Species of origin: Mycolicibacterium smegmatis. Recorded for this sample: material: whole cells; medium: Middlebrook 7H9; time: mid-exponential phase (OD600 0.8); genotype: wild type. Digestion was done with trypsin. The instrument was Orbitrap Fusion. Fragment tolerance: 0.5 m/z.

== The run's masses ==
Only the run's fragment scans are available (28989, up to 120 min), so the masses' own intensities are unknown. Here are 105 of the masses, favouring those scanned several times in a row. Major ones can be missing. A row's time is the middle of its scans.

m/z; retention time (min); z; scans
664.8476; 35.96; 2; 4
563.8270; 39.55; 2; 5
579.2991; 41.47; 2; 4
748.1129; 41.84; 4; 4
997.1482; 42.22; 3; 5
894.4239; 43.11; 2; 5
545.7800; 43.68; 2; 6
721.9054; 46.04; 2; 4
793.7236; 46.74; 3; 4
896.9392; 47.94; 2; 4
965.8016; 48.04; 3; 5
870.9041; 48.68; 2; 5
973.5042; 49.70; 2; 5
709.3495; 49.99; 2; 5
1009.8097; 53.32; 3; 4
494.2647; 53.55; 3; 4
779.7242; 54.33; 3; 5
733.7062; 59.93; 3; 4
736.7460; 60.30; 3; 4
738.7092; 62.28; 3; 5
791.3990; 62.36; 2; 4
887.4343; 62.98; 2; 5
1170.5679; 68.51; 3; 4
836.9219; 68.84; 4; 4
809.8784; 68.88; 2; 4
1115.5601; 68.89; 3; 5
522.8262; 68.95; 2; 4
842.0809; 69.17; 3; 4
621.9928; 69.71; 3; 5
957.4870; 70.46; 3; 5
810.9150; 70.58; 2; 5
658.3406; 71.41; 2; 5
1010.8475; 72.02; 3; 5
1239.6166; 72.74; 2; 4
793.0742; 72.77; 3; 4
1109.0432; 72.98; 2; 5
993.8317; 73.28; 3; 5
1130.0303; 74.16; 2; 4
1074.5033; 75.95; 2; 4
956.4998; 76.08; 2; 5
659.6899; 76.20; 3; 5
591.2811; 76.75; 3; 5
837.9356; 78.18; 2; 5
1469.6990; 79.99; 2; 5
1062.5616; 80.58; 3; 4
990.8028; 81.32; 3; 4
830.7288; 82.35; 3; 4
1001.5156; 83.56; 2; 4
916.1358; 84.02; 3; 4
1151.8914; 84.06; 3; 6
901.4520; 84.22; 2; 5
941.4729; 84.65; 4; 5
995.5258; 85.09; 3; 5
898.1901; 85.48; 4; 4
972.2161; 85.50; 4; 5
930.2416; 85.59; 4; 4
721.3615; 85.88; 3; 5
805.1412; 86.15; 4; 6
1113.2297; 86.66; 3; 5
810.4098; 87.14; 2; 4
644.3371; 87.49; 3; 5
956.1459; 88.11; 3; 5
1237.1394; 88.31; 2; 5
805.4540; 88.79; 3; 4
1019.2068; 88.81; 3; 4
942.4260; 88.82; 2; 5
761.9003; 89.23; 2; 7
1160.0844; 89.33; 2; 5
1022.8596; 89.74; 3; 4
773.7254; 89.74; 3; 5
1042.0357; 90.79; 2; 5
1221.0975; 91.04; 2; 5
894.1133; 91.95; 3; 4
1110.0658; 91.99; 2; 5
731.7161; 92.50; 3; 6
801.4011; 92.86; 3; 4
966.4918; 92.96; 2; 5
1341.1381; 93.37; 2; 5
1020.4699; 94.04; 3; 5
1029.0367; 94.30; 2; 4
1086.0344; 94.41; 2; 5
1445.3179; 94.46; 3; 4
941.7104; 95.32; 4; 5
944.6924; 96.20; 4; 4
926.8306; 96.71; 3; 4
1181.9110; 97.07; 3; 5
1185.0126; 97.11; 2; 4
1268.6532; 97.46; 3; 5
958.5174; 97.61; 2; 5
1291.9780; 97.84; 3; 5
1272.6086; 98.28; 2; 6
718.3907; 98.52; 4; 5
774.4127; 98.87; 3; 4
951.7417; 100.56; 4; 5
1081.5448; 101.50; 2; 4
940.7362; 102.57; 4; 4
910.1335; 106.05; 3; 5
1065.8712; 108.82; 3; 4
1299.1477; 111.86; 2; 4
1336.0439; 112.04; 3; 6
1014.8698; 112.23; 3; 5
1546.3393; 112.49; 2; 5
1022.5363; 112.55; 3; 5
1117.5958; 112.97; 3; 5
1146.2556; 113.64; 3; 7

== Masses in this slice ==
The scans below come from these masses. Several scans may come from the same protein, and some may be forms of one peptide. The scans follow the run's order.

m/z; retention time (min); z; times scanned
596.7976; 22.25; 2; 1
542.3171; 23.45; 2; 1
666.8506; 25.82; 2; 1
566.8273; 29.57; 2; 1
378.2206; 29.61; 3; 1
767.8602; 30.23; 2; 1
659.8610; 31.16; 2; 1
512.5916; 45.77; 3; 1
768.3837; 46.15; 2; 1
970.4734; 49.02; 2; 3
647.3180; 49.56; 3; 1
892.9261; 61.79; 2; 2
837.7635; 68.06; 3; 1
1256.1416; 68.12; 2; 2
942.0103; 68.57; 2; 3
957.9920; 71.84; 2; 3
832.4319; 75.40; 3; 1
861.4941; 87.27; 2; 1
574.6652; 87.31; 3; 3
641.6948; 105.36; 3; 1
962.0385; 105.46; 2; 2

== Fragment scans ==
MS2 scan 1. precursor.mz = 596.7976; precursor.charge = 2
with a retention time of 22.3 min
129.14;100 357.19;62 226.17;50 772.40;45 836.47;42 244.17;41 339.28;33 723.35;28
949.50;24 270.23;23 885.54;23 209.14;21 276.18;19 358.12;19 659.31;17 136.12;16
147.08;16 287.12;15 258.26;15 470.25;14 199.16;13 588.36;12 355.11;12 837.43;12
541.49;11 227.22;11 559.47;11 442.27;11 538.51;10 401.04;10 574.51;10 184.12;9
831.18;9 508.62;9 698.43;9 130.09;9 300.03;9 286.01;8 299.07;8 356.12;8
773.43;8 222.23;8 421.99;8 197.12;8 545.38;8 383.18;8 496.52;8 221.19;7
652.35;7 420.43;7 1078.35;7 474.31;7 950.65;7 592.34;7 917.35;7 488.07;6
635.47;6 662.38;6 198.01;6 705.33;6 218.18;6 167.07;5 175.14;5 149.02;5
Call: DKLLANM(ox)DEK [99%]
Source protein: 3-oxoacyl-acyl-carrier protein reductase FabG4 (fabG4, I7G1P3)
Peak annotations:
129.14 y1-H2O
147.08 y1
226.17 b2-H2O
244.17 b2
258.26 y2-H2O
276.18 y2
339.28 b3-H2O
357.19 b3
358.12 b3 isotope
442.27 a4
470.25 b4
541.49 b5
652.35 y5
705.33 y6-H2O
723.35 y6
836.47 y7
837.43 y7 isotope
917.35 b8
949.50 y8
950.65 y8 isotope

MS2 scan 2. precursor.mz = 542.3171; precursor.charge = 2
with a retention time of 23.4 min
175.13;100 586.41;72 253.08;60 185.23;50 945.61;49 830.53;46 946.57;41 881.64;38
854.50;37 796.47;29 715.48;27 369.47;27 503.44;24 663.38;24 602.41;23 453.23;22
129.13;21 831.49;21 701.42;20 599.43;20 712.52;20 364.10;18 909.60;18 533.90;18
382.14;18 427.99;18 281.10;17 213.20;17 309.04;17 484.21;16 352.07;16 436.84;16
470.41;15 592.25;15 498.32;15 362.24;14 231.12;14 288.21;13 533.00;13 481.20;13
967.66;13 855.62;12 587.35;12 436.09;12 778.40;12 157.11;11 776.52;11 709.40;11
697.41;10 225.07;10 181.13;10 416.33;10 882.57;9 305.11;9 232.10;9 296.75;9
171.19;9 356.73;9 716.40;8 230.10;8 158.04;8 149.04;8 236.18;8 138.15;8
Call: VIREPGGSIR [99%]
Source protein: Ectoine hydroxylase (MSMEI_3808, I7GAT4)
Peak annotations:
175.13 y1
185.23 a2
213.20 b2
236.18 y5-H2O 2+
288.21 y2
369.47 b3
470.41 a4
498.32 b4
586.41 y6
587.35 y6 isotope
697.41 y7-H2O
709.40 b7
715.48 y7
716.40 y7 isotope
778.40 b8-H2O
796.47 b8
854.50 y8-NH3
855.62 y8-NH3 isotope
909.60 b9

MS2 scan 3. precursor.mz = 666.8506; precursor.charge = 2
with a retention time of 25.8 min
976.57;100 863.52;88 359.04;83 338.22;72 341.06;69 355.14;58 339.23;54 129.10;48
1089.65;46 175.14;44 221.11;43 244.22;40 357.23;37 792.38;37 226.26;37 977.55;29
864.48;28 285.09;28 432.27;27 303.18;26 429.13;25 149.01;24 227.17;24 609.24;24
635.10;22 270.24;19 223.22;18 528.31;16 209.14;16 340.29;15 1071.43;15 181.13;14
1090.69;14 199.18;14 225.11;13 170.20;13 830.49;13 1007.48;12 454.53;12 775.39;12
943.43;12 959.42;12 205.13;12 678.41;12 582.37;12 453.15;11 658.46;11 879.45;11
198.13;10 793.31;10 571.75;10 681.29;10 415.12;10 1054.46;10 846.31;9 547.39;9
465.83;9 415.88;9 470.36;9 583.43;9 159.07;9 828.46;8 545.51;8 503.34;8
Compared with scan 1, this peptide measures about 140.11 Da heavier. Shared peaks include that scan's b2, b3 and b4. Moved by the same mass: that scan's y5 to 792.38 (y6 here), y6 to 863.52 (y7 here), y7 to 976.57 (y8 here), y8 to 1089.65 (y9 here).
Call: DKLLANMDEKR [99%]
Source protein: 3-oxoacyl-acyl-carrier protein reductase FabG4 (fabG4, I7G1P3)
Peak annotations:
175.14 y1
226.26 b2-H2O
244.22 b2
303.18 y2
357.23 b3
432.27 y3
453.15 b4-NH3
470.36 b4
545.51 y9 2+
547.39 y4
678.41 y5
775.39 y6-NH3
792.38 y6
793.31 y6 isotope
863.52 y7
864.48 y7 isotope
976.57 y8
977.55 y8 isotope
1089.65 y9
1090.69 y9 isotope

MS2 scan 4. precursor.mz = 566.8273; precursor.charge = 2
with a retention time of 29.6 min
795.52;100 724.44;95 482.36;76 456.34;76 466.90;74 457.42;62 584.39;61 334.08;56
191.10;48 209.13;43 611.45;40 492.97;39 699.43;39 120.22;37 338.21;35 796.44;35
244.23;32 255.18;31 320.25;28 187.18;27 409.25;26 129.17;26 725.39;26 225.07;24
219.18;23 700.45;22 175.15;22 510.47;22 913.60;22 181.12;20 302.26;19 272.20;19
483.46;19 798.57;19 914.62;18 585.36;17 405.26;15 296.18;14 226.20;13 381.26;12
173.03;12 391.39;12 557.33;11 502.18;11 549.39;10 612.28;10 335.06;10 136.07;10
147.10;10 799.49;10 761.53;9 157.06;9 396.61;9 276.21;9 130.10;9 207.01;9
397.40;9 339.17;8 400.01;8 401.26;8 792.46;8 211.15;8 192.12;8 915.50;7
Call: LSHAIEPIPR [99%]
Source protein: Ectoine hydroxylase (MSMEI_3808, I7GAT4)
Peak annotations:
157.06 y1-H2O
175.15 y1
255.18 y2-NH3
272.20 y2
320.25 b3-H2O
338.21 b3
381.26 a4
409.25 b4
466.90 y8 2+
482.36 y4
483.46 y4 isotope
510.47 y9 2+
611.45 y5
612.28 y5 isotope
724.44 y6
725.39 y6 isotope
795.52 y7
796.44 y7 isotope

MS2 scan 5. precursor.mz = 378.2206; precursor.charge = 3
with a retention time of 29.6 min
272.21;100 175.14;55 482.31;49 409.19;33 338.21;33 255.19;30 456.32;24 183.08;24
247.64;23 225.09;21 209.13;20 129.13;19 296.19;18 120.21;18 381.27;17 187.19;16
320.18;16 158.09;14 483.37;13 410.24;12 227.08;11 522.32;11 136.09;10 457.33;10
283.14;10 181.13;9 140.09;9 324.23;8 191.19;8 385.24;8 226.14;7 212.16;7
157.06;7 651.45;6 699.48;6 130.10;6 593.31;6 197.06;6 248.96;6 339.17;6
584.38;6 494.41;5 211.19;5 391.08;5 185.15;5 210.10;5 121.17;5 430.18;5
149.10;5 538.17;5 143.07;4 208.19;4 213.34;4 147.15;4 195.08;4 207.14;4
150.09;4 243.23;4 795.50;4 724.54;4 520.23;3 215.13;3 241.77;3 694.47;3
The same neutral mass as scan 4, in a different charge state and at about the same time. Shared peaks include that scan's b3, b4, y1, y2, y4, y6 and y7.
Call: LSHAIEPIPR [99%]
Source protein: Ectoine hydroxylase (MSMEI_3808, I7GAT4)
Peak annotations:
158.09 y1-NH3
175.14 y1
183.08 b2-H2O
255.19 y2-NH3
272.21 y2
320.18 b3-H2O
338.21 b3
381.27 a4
385.24 y3
409.19 b4
410.24 b4 isotope
482.31 y4
483.37 y4 isotope
522.32 b5
593.31 y5-H2O
651.45 b6
724.54 y6
795.50 y7

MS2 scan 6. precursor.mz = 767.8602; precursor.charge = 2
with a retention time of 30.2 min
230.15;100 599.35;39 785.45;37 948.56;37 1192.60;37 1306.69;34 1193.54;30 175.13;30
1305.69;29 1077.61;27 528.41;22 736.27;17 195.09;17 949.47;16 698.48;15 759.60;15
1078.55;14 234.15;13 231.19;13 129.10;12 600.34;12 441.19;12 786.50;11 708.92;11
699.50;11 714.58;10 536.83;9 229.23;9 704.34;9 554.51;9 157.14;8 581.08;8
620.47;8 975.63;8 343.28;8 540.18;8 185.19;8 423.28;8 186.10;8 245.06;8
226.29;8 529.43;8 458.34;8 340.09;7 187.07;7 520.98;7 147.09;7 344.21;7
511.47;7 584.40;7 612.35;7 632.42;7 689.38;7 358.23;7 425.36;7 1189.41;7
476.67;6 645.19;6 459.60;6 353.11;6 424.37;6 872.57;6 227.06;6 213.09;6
Call: TQLDEYSVASHER [99%]
Source protein: Acyl-CoA dehydrogenase (MSMEG_4833, A0R1Q1)
Peak annotations:
157.14 y1-H2O
175.13 y1
213.09 b2-NH3
230.15 b2
343.28 b3
423.28 y3-H2O
441.19 y3 or b4-NH3
458.34 b4
528.41 y4
529.43 y4 isotope
599.35 y5
600.34 y5 isotope
698.48 y6
785.45 y7
786.50 y7 isotope
948.56 y8
949.47 y8 isotope
1077.61 y9
1078.55 y9 isotope
1192.60 y10
1193.54 y10 isotope
1305.69 y11

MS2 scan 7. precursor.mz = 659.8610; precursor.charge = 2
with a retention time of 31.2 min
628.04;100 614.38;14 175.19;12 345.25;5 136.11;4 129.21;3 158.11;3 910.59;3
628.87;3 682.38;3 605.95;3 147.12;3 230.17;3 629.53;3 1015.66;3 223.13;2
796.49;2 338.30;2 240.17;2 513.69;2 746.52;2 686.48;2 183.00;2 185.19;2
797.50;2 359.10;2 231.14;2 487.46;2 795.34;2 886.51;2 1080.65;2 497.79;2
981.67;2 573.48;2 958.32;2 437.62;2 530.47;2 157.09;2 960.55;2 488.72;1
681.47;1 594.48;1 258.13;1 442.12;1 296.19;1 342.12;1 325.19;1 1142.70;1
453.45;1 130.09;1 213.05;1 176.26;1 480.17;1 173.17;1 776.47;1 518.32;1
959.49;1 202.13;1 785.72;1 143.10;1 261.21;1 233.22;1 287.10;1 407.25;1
Call: M(ox)RETVIVEAVR [90%]
Source protein: Acyl-CoA dehydrogenase (MSMEG_4833, A0R1Q1)
Peak annotations:
158.11 y1-NH3
175.19 y1
345.25 y3
686.48 y6
746.52 b6
1015.66 y9

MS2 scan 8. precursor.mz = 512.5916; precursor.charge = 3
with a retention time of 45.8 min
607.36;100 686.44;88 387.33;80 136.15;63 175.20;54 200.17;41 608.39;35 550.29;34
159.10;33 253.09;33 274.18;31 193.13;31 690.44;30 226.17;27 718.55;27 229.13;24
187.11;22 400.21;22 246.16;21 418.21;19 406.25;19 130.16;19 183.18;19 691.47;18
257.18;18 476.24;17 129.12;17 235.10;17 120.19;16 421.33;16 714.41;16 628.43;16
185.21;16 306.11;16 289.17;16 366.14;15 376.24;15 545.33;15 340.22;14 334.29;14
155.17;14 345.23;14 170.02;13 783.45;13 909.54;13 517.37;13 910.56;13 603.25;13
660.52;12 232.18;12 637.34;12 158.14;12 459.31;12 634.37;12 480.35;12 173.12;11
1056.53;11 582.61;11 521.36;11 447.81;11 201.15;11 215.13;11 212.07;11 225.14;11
Call: NLDHFSSQGYLVR [99%]
Source protein: Ectoine hydroxylase (MSMEI_3808, I7GAT4)
Peak annotations:
120.19 immonium F
136.15 immonium Y
158.14 y1-NH3
175.20 y1
200.17 a2
257.18 y2-NH3
274.18 y2
387.33 y3
480.35 b4
550.29 y4
607.36 y5
608.39 y5 isotope
714.41 b6
909.54 y8
1056.53 y9

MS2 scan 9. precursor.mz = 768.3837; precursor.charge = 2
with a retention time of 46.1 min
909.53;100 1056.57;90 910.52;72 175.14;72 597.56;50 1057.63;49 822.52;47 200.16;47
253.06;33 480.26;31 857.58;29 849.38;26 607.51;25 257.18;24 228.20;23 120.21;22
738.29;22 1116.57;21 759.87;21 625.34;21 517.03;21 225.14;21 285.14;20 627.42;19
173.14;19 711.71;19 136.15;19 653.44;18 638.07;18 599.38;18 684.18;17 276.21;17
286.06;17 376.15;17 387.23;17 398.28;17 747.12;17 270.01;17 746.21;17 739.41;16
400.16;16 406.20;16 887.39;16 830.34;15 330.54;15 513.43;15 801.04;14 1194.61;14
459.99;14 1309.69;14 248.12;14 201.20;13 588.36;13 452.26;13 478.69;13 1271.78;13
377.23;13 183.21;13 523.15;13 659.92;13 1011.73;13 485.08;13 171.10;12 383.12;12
The same neutral mass as scan 8, at another charge and at about the same time. Shared peaks include that scan's b4, y1, y3, y5, y8 and y9.
Call: NLDHFSSQGYLVR [99%]
Source protein: Ectoine hydroxylase (MSMEI_3808, I7GAT4)
Peak annotations:
120.21 immonium F
136.15 immonium Y
175.14 y1
200.16 a2
228.20 b2
257.18 y2-NH3
387.23 y3
452.26 a4
480.26 b4
597.56 y10 2+
599.38 a5
607.51 y5
627.42 b5
711.71 y12 2+
822.52 y7
909.53 y8
910.52 y8 isotope
1056.57 y9
1057.63 y9 isotope

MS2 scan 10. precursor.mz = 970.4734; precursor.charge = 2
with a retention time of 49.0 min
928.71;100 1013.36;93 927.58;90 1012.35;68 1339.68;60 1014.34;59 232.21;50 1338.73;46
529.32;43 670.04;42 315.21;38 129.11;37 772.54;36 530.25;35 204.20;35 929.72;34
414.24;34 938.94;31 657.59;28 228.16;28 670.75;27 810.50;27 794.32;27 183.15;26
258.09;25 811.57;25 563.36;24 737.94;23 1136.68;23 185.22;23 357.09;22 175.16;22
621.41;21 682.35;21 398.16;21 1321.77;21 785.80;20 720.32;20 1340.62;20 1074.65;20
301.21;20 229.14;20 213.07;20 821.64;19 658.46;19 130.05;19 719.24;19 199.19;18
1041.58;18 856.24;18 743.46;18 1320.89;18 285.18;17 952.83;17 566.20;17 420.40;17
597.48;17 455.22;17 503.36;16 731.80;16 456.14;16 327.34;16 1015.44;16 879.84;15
Call: VGAADSTPPADWDKPLDGK [99%]
Source protein: 3-oxoacyl-acyl-carrier protein reductase FabG4 (fabG4, I7G1P3)
Peak annotations:
129.11 a2
204.20 y2
228.16 b3
301.21 y3-H2O
414.24 b5
529.32 y5
621.41 y11 2+
657.59 y6
670.04 y12 2+
772.54 y7
821.64 y15 2+
1338.73 y12

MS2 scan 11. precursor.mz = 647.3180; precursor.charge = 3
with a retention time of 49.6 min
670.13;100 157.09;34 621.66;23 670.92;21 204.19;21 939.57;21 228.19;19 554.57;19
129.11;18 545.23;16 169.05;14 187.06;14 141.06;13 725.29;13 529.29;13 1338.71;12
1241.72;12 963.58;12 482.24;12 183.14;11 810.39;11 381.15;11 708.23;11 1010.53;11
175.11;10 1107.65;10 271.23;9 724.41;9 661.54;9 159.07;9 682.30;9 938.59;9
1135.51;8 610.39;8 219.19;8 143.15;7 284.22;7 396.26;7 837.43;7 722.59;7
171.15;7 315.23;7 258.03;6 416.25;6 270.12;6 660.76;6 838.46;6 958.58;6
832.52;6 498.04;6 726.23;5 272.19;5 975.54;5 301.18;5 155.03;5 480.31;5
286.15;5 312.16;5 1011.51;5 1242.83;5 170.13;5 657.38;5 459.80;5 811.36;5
The same neutral mass as scan 10, at another charge. Recurring here: scan 10's b3, y2, y5, y6, y11 2+, y12 and y12 2+.
Call: VGAADSTPPADWDKPLDGK [99%]
Source protein: 3-oxoacyl-acyl-carrier protein reductase FabG4 (fabG4, I7G1P3)
Peak annotations:
129.11 a2 or y1-H2O
157.09 b2
159.07 immonium W
187.06 y2-NH3
204.19 y2
228.19 b3
271.23 a4
301.18 y3-H2O
396.26 b5-H2O
529.29 y5
621.66 y11 2+
657.38 y6
670.13 y12 2+
682.30 b8-NH3
958.58 y8
1241.72 y11
1242.83 y11 isotope
1338.71 y12

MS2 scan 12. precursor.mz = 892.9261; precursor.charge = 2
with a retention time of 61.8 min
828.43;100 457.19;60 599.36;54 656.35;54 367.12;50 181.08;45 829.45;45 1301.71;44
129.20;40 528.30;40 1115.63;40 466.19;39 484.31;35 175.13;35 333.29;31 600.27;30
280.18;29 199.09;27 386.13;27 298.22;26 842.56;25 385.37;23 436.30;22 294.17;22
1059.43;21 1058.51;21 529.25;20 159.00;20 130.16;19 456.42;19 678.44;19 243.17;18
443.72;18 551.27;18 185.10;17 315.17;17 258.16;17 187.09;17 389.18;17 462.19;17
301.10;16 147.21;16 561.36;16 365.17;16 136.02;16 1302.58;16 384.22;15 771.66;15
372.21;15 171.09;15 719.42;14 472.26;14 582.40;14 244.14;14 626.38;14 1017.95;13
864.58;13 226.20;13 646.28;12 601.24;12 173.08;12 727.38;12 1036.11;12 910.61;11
Call: ADPTVWGSEADGPLNQK [99%]
Source protein: Ectoine hydroxylase (MSMEI_3808, I7GAT4)
Peak annotations:
129.20 y1-H2O
147.21 y1
187.09 b2
385.37 b4
389.18 y3
456.42 a5
484.31 b5
582.40 y5-NH3
599.36 y5
656.35 y6
727.38 b7
842.56 y8
1058.51 y10
1115.63 y11
1301.71 y12
1302.58 y12 isotope

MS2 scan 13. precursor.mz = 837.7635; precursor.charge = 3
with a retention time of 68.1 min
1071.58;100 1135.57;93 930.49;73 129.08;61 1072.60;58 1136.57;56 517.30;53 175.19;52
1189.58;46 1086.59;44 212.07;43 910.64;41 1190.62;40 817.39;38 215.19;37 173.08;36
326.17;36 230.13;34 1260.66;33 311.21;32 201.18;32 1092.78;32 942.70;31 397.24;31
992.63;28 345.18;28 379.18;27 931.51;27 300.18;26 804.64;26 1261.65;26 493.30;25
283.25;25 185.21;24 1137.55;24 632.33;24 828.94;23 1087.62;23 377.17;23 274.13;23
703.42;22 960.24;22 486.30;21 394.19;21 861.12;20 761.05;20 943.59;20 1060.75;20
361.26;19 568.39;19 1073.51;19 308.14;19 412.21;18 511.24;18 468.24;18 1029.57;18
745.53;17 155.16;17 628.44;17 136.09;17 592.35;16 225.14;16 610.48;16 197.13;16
Call: GATVSLVYLSADAKPGATGLESTM(ox)R [98%]
Source protein: 3-oxoacyl-acyl-carrier protein reductase FabG4 (fabG4, I7G1P3)
Peak annotations:
129.08 b2
136.09 immonium Y
175.19 y1
212.07 y3 2+ or b3-H2O
230.13 b3
311.21 b4-H2O
493.30 y4-NH3
568.39 y11 2+ or y17-H2O 3+
628.44 b7
632.33 y12 2+
761.05 y15 2+
804.64 y16 2+
861.12 y17 2+
910.64 y8
942.70 y18 2+
1086.59 b23-H2O 2+
1135.57 y11
1136.57 y11 isotope

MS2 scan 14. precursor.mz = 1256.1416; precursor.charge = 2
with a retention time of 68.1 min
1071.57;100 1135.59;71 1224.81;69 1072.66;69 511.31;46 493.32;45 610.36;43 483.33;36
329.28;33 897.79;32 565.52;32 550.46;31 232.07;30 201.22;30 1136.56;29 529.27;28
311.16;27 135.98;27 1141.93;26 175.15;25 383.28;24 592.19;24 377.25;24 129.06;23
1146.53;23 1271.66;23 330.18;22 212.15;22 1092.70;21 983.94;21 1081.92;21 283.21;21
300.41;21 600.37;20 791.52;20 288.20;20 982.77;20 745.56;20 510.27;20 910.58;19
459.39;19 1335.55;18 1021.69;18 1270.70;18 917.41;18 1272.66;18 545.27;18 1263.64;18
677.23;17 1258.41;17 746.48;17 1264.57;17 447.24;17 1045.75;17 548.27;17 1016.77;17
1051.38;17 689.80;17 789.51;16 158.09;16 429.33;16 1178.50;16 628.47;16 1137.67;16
The same neutral mass as scan 13, in a different charge state and at about the same time. Recurring here: scan 13's b2, b7, y1, y8 and y11.
Call: GATVSLVYLSADAKPGATGLESTM(ox)R [90%]
Source protein: 3-oxoacyl-acyl-carrier protein reductase FabG4 (fabG4, I7G1P3)
Peak annotations:
129.06 b2
135.98 immonium Y
158.09 y1-NH3
175.15 y1
212.15 b3-H2O
311.16 b4-H2O
329.28 b4
510.27 y4
511.31 b6-H2O
529.27 b6
600.37 a7
610.36 b7-H2O
628.47 b7
791.52 b8
910.58 y8
1135.59 y11
1136.56 y11 isotope
1263.64 y12
1264.57 y12 isotope

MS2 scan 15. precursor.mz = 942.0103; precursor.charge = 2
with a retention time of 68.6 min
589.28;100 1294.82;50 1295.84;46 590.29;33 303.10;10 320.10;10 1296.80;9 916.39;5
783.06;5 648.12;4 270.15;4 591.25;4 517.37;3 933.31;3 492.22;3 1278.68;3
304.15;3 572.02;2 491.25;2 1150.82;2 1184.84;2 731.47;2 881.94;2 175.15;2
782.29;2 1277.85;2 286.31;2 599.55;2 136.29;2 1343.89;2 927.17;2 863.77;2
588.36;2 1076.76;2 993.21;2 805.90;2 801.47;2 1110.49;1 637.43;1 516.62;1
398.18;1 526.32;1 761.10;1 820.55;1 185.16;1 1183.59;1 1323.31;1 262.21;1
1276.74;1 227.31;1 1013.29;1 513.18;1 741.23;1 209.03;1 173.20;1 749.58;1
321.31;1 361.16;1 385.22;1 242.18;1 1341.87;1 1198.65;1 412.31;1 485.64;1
Call: YRPGDPPLAGSLLIGGSGR [90%]
Source protein: 3-oxoacyl-acyl-carrier protein reductase FabG4 (fabG4, I7G1P3)
Peak annotations:
303.10 b2-NH3
320.10 b2
572.02 b5-NH3
589.28 b5
590.29 b5 isotope
648.12 y14 2+
916.39 y10
1294.82 y14
1295.84 y14 isotope

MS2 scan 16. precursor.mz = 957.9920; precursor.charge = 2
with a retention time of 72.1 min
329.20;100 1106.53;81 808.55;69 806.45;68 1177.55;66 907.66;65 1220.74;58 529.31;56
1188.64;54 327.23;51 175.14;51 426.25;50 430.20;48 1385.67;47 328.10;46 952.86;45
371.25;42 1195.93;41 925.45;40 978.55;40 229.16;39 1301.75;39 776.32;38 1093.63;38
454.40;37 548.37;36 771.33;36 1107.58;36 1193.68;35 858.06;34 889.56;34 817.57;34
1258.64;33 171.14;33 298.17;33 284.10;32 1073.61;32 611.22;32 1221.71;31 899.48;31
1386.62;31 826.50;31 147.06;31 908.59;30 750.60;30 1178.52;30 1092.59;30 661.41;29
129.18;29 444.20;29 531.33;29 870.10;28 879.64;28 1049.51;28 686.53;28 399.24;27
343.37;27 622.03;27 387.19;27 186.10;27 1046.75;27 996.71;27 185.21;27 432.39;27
Call: DGATVVAIDVDGAAEDLKR [90%]
Source protein: 3-oxoacyl-acyl-carrier protein reductase FabG4 (fabG4, I7G1P3)
Peak annotations:
175.14 y1
327.23 b4-H2O
399.24 y3-NH3
426.25 b5-H2O
444.20 b5
531.33 y4
1073.61 y10
1188.64 y11
1301.75 y12

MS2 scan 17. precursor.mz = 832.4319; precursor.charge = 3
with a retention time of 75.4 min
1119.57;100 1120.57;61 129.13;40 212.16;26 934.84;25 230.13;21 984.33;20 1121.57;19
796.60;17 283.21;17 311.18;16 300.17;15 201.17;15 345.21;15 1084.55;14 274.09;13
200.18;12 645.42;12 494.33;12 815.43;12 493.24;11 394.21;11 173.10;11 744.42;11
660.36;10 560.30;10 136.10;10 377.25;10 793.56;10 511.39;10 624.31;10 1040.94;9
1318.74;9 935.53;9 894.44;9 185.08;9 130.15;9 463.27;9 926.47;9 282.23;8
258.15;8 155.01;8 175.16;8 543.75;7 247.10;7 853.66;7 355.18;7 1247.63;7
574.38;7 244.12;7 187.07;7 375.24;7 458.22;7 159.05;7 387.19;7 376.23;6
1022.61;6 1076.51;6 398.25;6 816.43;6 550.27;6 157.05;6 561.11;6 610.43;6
Relative to scan 14, this peptide measures about 15.99 Da lighter. The peaks in common include that scan's b2 and y1. Shifted by that mass: scan 14's y4 to 494.33, y8 to 894.44, y11 to 1119.57, y12 to 1247.63.
Call: GATVSLVYLSADAKPGATGLESTMR [99%]
Source protein: 3-oxoacyl-acyl-carrier protein reductase FabG4 (fabG4, I7G1P3)
Peak annotations:
129.13 b2
136.10 immonium Y
157.05 y1-H2O
175.16 y1
212.16 b3-H2O
230.13 b3
311.18 b4-H2O
398.25 b5-H2O
494.33 y4
511.39 b6-H2O
560.30 y11 2+
610.43 b7-H2O
624.31 y12 2+
793.56 y7
796.60 y16 2+
894.44 y8
934.84 y18 2+
984.33 y19 2+
1022.61 y10
1040.94 y20 2+
1084.55 y21 2+
1119.57 y11
1120.57 y11 isotope
1247.63 y12
1318.74 y13

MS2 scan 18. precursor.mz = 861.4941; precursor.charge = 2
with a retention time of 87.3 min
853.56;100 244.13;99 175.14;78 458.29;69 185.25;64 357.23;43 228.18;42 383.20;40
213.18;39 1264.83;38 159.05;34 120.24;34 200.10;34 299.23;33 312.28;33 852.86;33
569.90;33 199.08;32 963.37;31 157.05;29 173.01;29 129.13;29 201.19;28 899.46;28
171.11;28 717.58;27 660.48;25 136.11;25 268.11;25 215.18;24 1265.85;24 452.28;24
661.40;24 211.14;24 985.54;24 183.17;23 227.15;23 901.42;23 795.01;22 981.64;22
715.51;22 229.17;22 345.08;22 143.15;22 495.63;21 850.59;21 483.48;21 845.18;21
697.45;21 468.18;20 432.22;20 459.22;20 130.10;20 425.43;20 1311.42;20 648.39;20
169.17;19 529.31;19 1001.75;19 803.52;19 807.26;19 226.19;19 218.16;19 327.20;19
Call: RWDAVIAVNLLAPQR [99%]
Source protein: 3-oxoacyl-acyl-carrier protein reductase FabG4 (fabG4, I7G1P3)
Peak annotations:
129.13 a1
157.05 y1-H2O
159.05 immonium W
175.14 y1
458.29 b3
459.22 b3 isotope
529.31 b4
569.90 b10 2+
697.45 y6
852.86 p-H2O 2+
981.64 y9
1264.83 y12
1265.85 y12 isotope

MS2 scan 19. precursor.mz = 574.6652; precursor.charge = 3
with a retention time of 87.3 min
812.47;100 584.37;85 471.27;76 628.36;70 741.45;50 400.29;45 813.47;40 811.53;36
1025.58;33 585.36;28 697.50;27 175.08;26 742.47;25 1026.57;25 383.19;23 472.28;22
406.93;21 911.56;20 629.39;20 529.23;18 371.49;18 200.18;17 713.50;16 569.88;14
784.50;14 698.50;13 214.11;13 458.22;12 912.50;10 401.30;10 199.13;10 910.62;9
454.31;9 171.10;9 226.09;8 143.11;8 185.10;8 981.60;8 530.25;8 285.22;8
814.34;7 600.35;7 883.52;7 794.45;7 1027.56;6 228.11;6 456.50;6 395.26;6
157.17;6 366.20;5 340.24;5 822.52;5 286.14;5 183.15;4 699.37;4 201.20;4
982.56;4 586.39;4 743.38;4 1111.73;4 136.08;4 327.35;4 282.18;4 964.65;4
The same neutral mass as scan 18, at another charge and at about the same time. Shared peaks include that scan's b3, b4, b10 2+, y1, y6 and y9.
Call: RWDAVIAVNLLAPQR [99%]
Source protein: 3-oxoacyl-acyl-carrier protein reductase FabG4 (fabG4, I7G1P3)
Peak annotations:
157.17 y1-H2O
175.08 y1
285.22 y2-H2O
371.49 b6 2+
383.19 y3-NH3
400.29 y3
401.30 y3 isotope
406.93 b7 2+
454.31 y4-NH3
458.22 b3
471.27 y4
472.28 y4 isotope
529.23 b4
530.25 b4 isotope
569.88 b10 2+
584.37 y5
585.36 y5 isotope
600.35 a5
628.36 b5
629.39 b5 isotope
697.50 y6
698.50 y6 isotope
741.45 b6
742.47 b6 isotope
811.53 y7
812.47 b7
813.47 b7 isotope
910.62 y8
911.56 b8
912.50 b8 isotope
981.60 y9
982.56 y9 isotope
1025.58 b9
1026.57 b9 isotope

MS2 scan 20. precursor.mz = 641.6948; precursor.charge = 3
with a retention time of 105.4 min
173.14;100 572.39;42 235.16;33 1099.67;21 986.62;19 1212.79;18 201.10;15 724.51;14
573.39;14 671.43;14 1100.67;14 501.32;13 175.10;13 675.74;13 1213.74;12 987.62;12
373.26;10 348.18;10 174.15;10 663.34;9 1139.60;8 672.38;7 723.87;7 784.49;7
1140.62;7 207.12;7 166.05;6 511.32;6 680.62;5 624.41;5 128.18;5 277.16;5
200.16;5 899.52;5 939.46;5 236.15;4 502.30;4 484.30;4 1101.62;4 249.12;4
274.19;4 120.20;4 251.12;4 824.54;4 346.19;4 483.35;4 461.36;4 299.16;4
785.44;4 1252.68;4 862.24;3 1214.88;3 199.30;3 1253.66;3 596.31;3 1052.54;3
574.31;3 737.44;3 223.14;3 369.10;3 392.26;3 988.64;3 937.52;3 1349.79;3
Call: SIFEPHLLSDLVAQVVR [99%]
Source protein: Ectoine hydroxylase (MSMEI_3808, I7GAT4)
Peak annotations:
120.20 immonium F
173.14 a2
175.10 y1
201.10 b2
274.19 y2
348.18 b3
373.26 y3
483.35 y4-H2O
484.30 y4-NH3
501.32 y4
502.30 y4 isotope
572.39 y5
573.39 y5 isotope
671.43 y6
672.38 y6 isotope
675.74 y12 2+
723.87 y13 2+
784.49 y7
785.44 y7 isotope
824.54 b7
862.24 y15 2+
899.52 y8
937.52 b8
986.62 y9
987.62 y9 isotope
1099.67 y10
1100.67 y10 isotope
1139.60 b10
1140.62 b10 isotope
1212.79 y11
1213.74 y11 isotope
1252.68 b11
1253.66 b11 isotope
1349.79 y12

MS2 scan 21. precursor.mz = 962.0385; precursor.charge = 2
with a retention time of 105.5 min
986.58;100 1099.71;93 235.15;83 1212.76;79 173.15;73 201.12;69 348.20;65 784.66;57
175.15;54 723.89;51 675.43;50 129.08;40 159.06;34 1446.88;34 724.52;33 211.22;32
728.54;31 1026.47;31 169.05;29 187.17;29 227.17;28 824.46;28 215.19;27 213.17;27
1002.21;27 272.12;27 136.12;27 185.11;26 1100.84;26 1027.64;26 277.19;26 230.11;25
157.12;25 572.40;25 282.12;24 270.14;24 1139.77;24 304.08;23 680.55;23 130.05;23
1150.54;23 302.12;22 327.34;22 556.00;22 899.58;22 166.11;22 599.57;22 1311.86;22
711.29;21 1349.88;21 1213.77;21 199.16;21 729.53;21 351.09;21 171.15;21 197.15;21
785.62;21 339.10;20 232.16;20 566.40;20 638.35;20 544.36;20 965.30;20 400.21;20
Same neutral mass as scan 20, in a different charge state and at about the same time. Recurring here: that scan's y7, y8, y9, y10, y11, y12, y12 2+ and y13 2+.
Call: SIFEPHLLSDLVAQVVR [99%]
Source protein: Ectoine hydroxylase (MSMEI_3808, I7GAT4)
Peak annotations:
157.12 y1-H2O
173.15 a2
175.15 y1
201.12 b2
348.20 b3
572.40 y5
675.43 y12 2+
711.29 b6
723.89 y13 2+
784.66 y7
785.62 y7 isotope
824.46 b7
899.58 y8
986.58 y9
1099.71 y10
1100.84 y10 isotope
1212.76 y11
1213.77 y11 isotope
1349.88 y12
1446.88 y13

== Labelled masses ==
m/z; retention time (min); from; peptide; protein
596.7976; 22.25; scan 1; DKLLANM(ox)DEK; fabG4
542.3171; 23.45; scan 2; VIREPGGSIR; Ectoine hydroxylase (I7GAT4)
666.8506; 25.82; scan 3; DKLLANMDEKR; fabG4
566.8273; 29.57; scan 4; LSHAIEPIPR; Ectoine hydroxylase (I7GAT4)
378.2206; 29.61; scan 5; LSHAIEPIPR; Ectoine hydroxylase (I7GAT4)
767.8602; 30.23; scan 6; TQLDEYSVASHER; Acyl-CoA dehydrogenase (A0R1Q1)
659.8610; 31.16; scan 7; M(ox)RETVIVEAVR; Acyl-CoA dehydrogenase (A0R1Q1)
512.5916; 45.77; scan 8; NLDHFSSQGYLVR; Ectoine hydroxylase (I7GAT4)
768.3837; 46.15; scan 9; NLDHFSSQGYLVR; Ectoine hydroxylase (I7GAT4)
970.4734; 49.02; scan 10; VGAADSTPPADWDKPLDGK; fabG4
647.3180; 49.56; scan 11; VGAADSTPPADWDKPLDGK; fabG4
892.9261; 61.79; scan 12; ADPTVWGSEADGPLNQK; Ectoine hydroxylase (I7GAT4)
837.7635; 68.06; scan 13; GATVSLVYLSADAKPGATGLESTM(ox)R; fabG4
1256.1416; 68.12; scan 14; GATVSLVYLSADAKPGATGLESTM(ox)R; fabG4
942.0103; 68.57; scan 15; YRPGDPPLAGSLLIGGSGR; fabG4
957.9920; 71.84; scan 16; DGATVVAIDVDGAAEDLKR; fabG4
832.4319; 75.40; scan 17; GATVSLVYLSADAKPGATGLESTMR; fabG4
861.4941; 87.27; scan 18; RWDAVIAVNLLAPQR; fabG4
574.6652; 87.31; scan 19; RWDAVIAVNLLAPQR; fabG4
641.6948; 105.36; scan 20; SIFEPHLLSDLVAQVVR; Ectoine hydroxylase (I7GAT4)
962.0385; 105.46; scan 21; SIFEPHLLSDLVAQVVR; Ectoine hydroxylase (I7GAT4)

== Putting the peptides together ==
- Scans 1, 3, 10, 11, 13, 14, 15, 16, 17, 18 and 19: 7 peptides of 3-oxoacyl-acyl-carrier protein reductase FabG4 (fabG4, I7G1P3). These scans cover residues 33-51, 151-175, 192-210, 232-250 and 297-321 of its 450 residues.
- Scans 2, 4, 5, 8, 9, 12, 20 and 21: 5 peptides of Ectoine hydroxylase (MSMEI_3808, I7GAT4). These scans cover residues 24-63 and 93-119 of its 305 residues.
- Scans 6 and 7: 2 peptides of Acyl-CoA dehydrogenase (MSMEG_4833, A0R1Q1). These scans cover residues 1-11 and 165-177 of its 382 residues.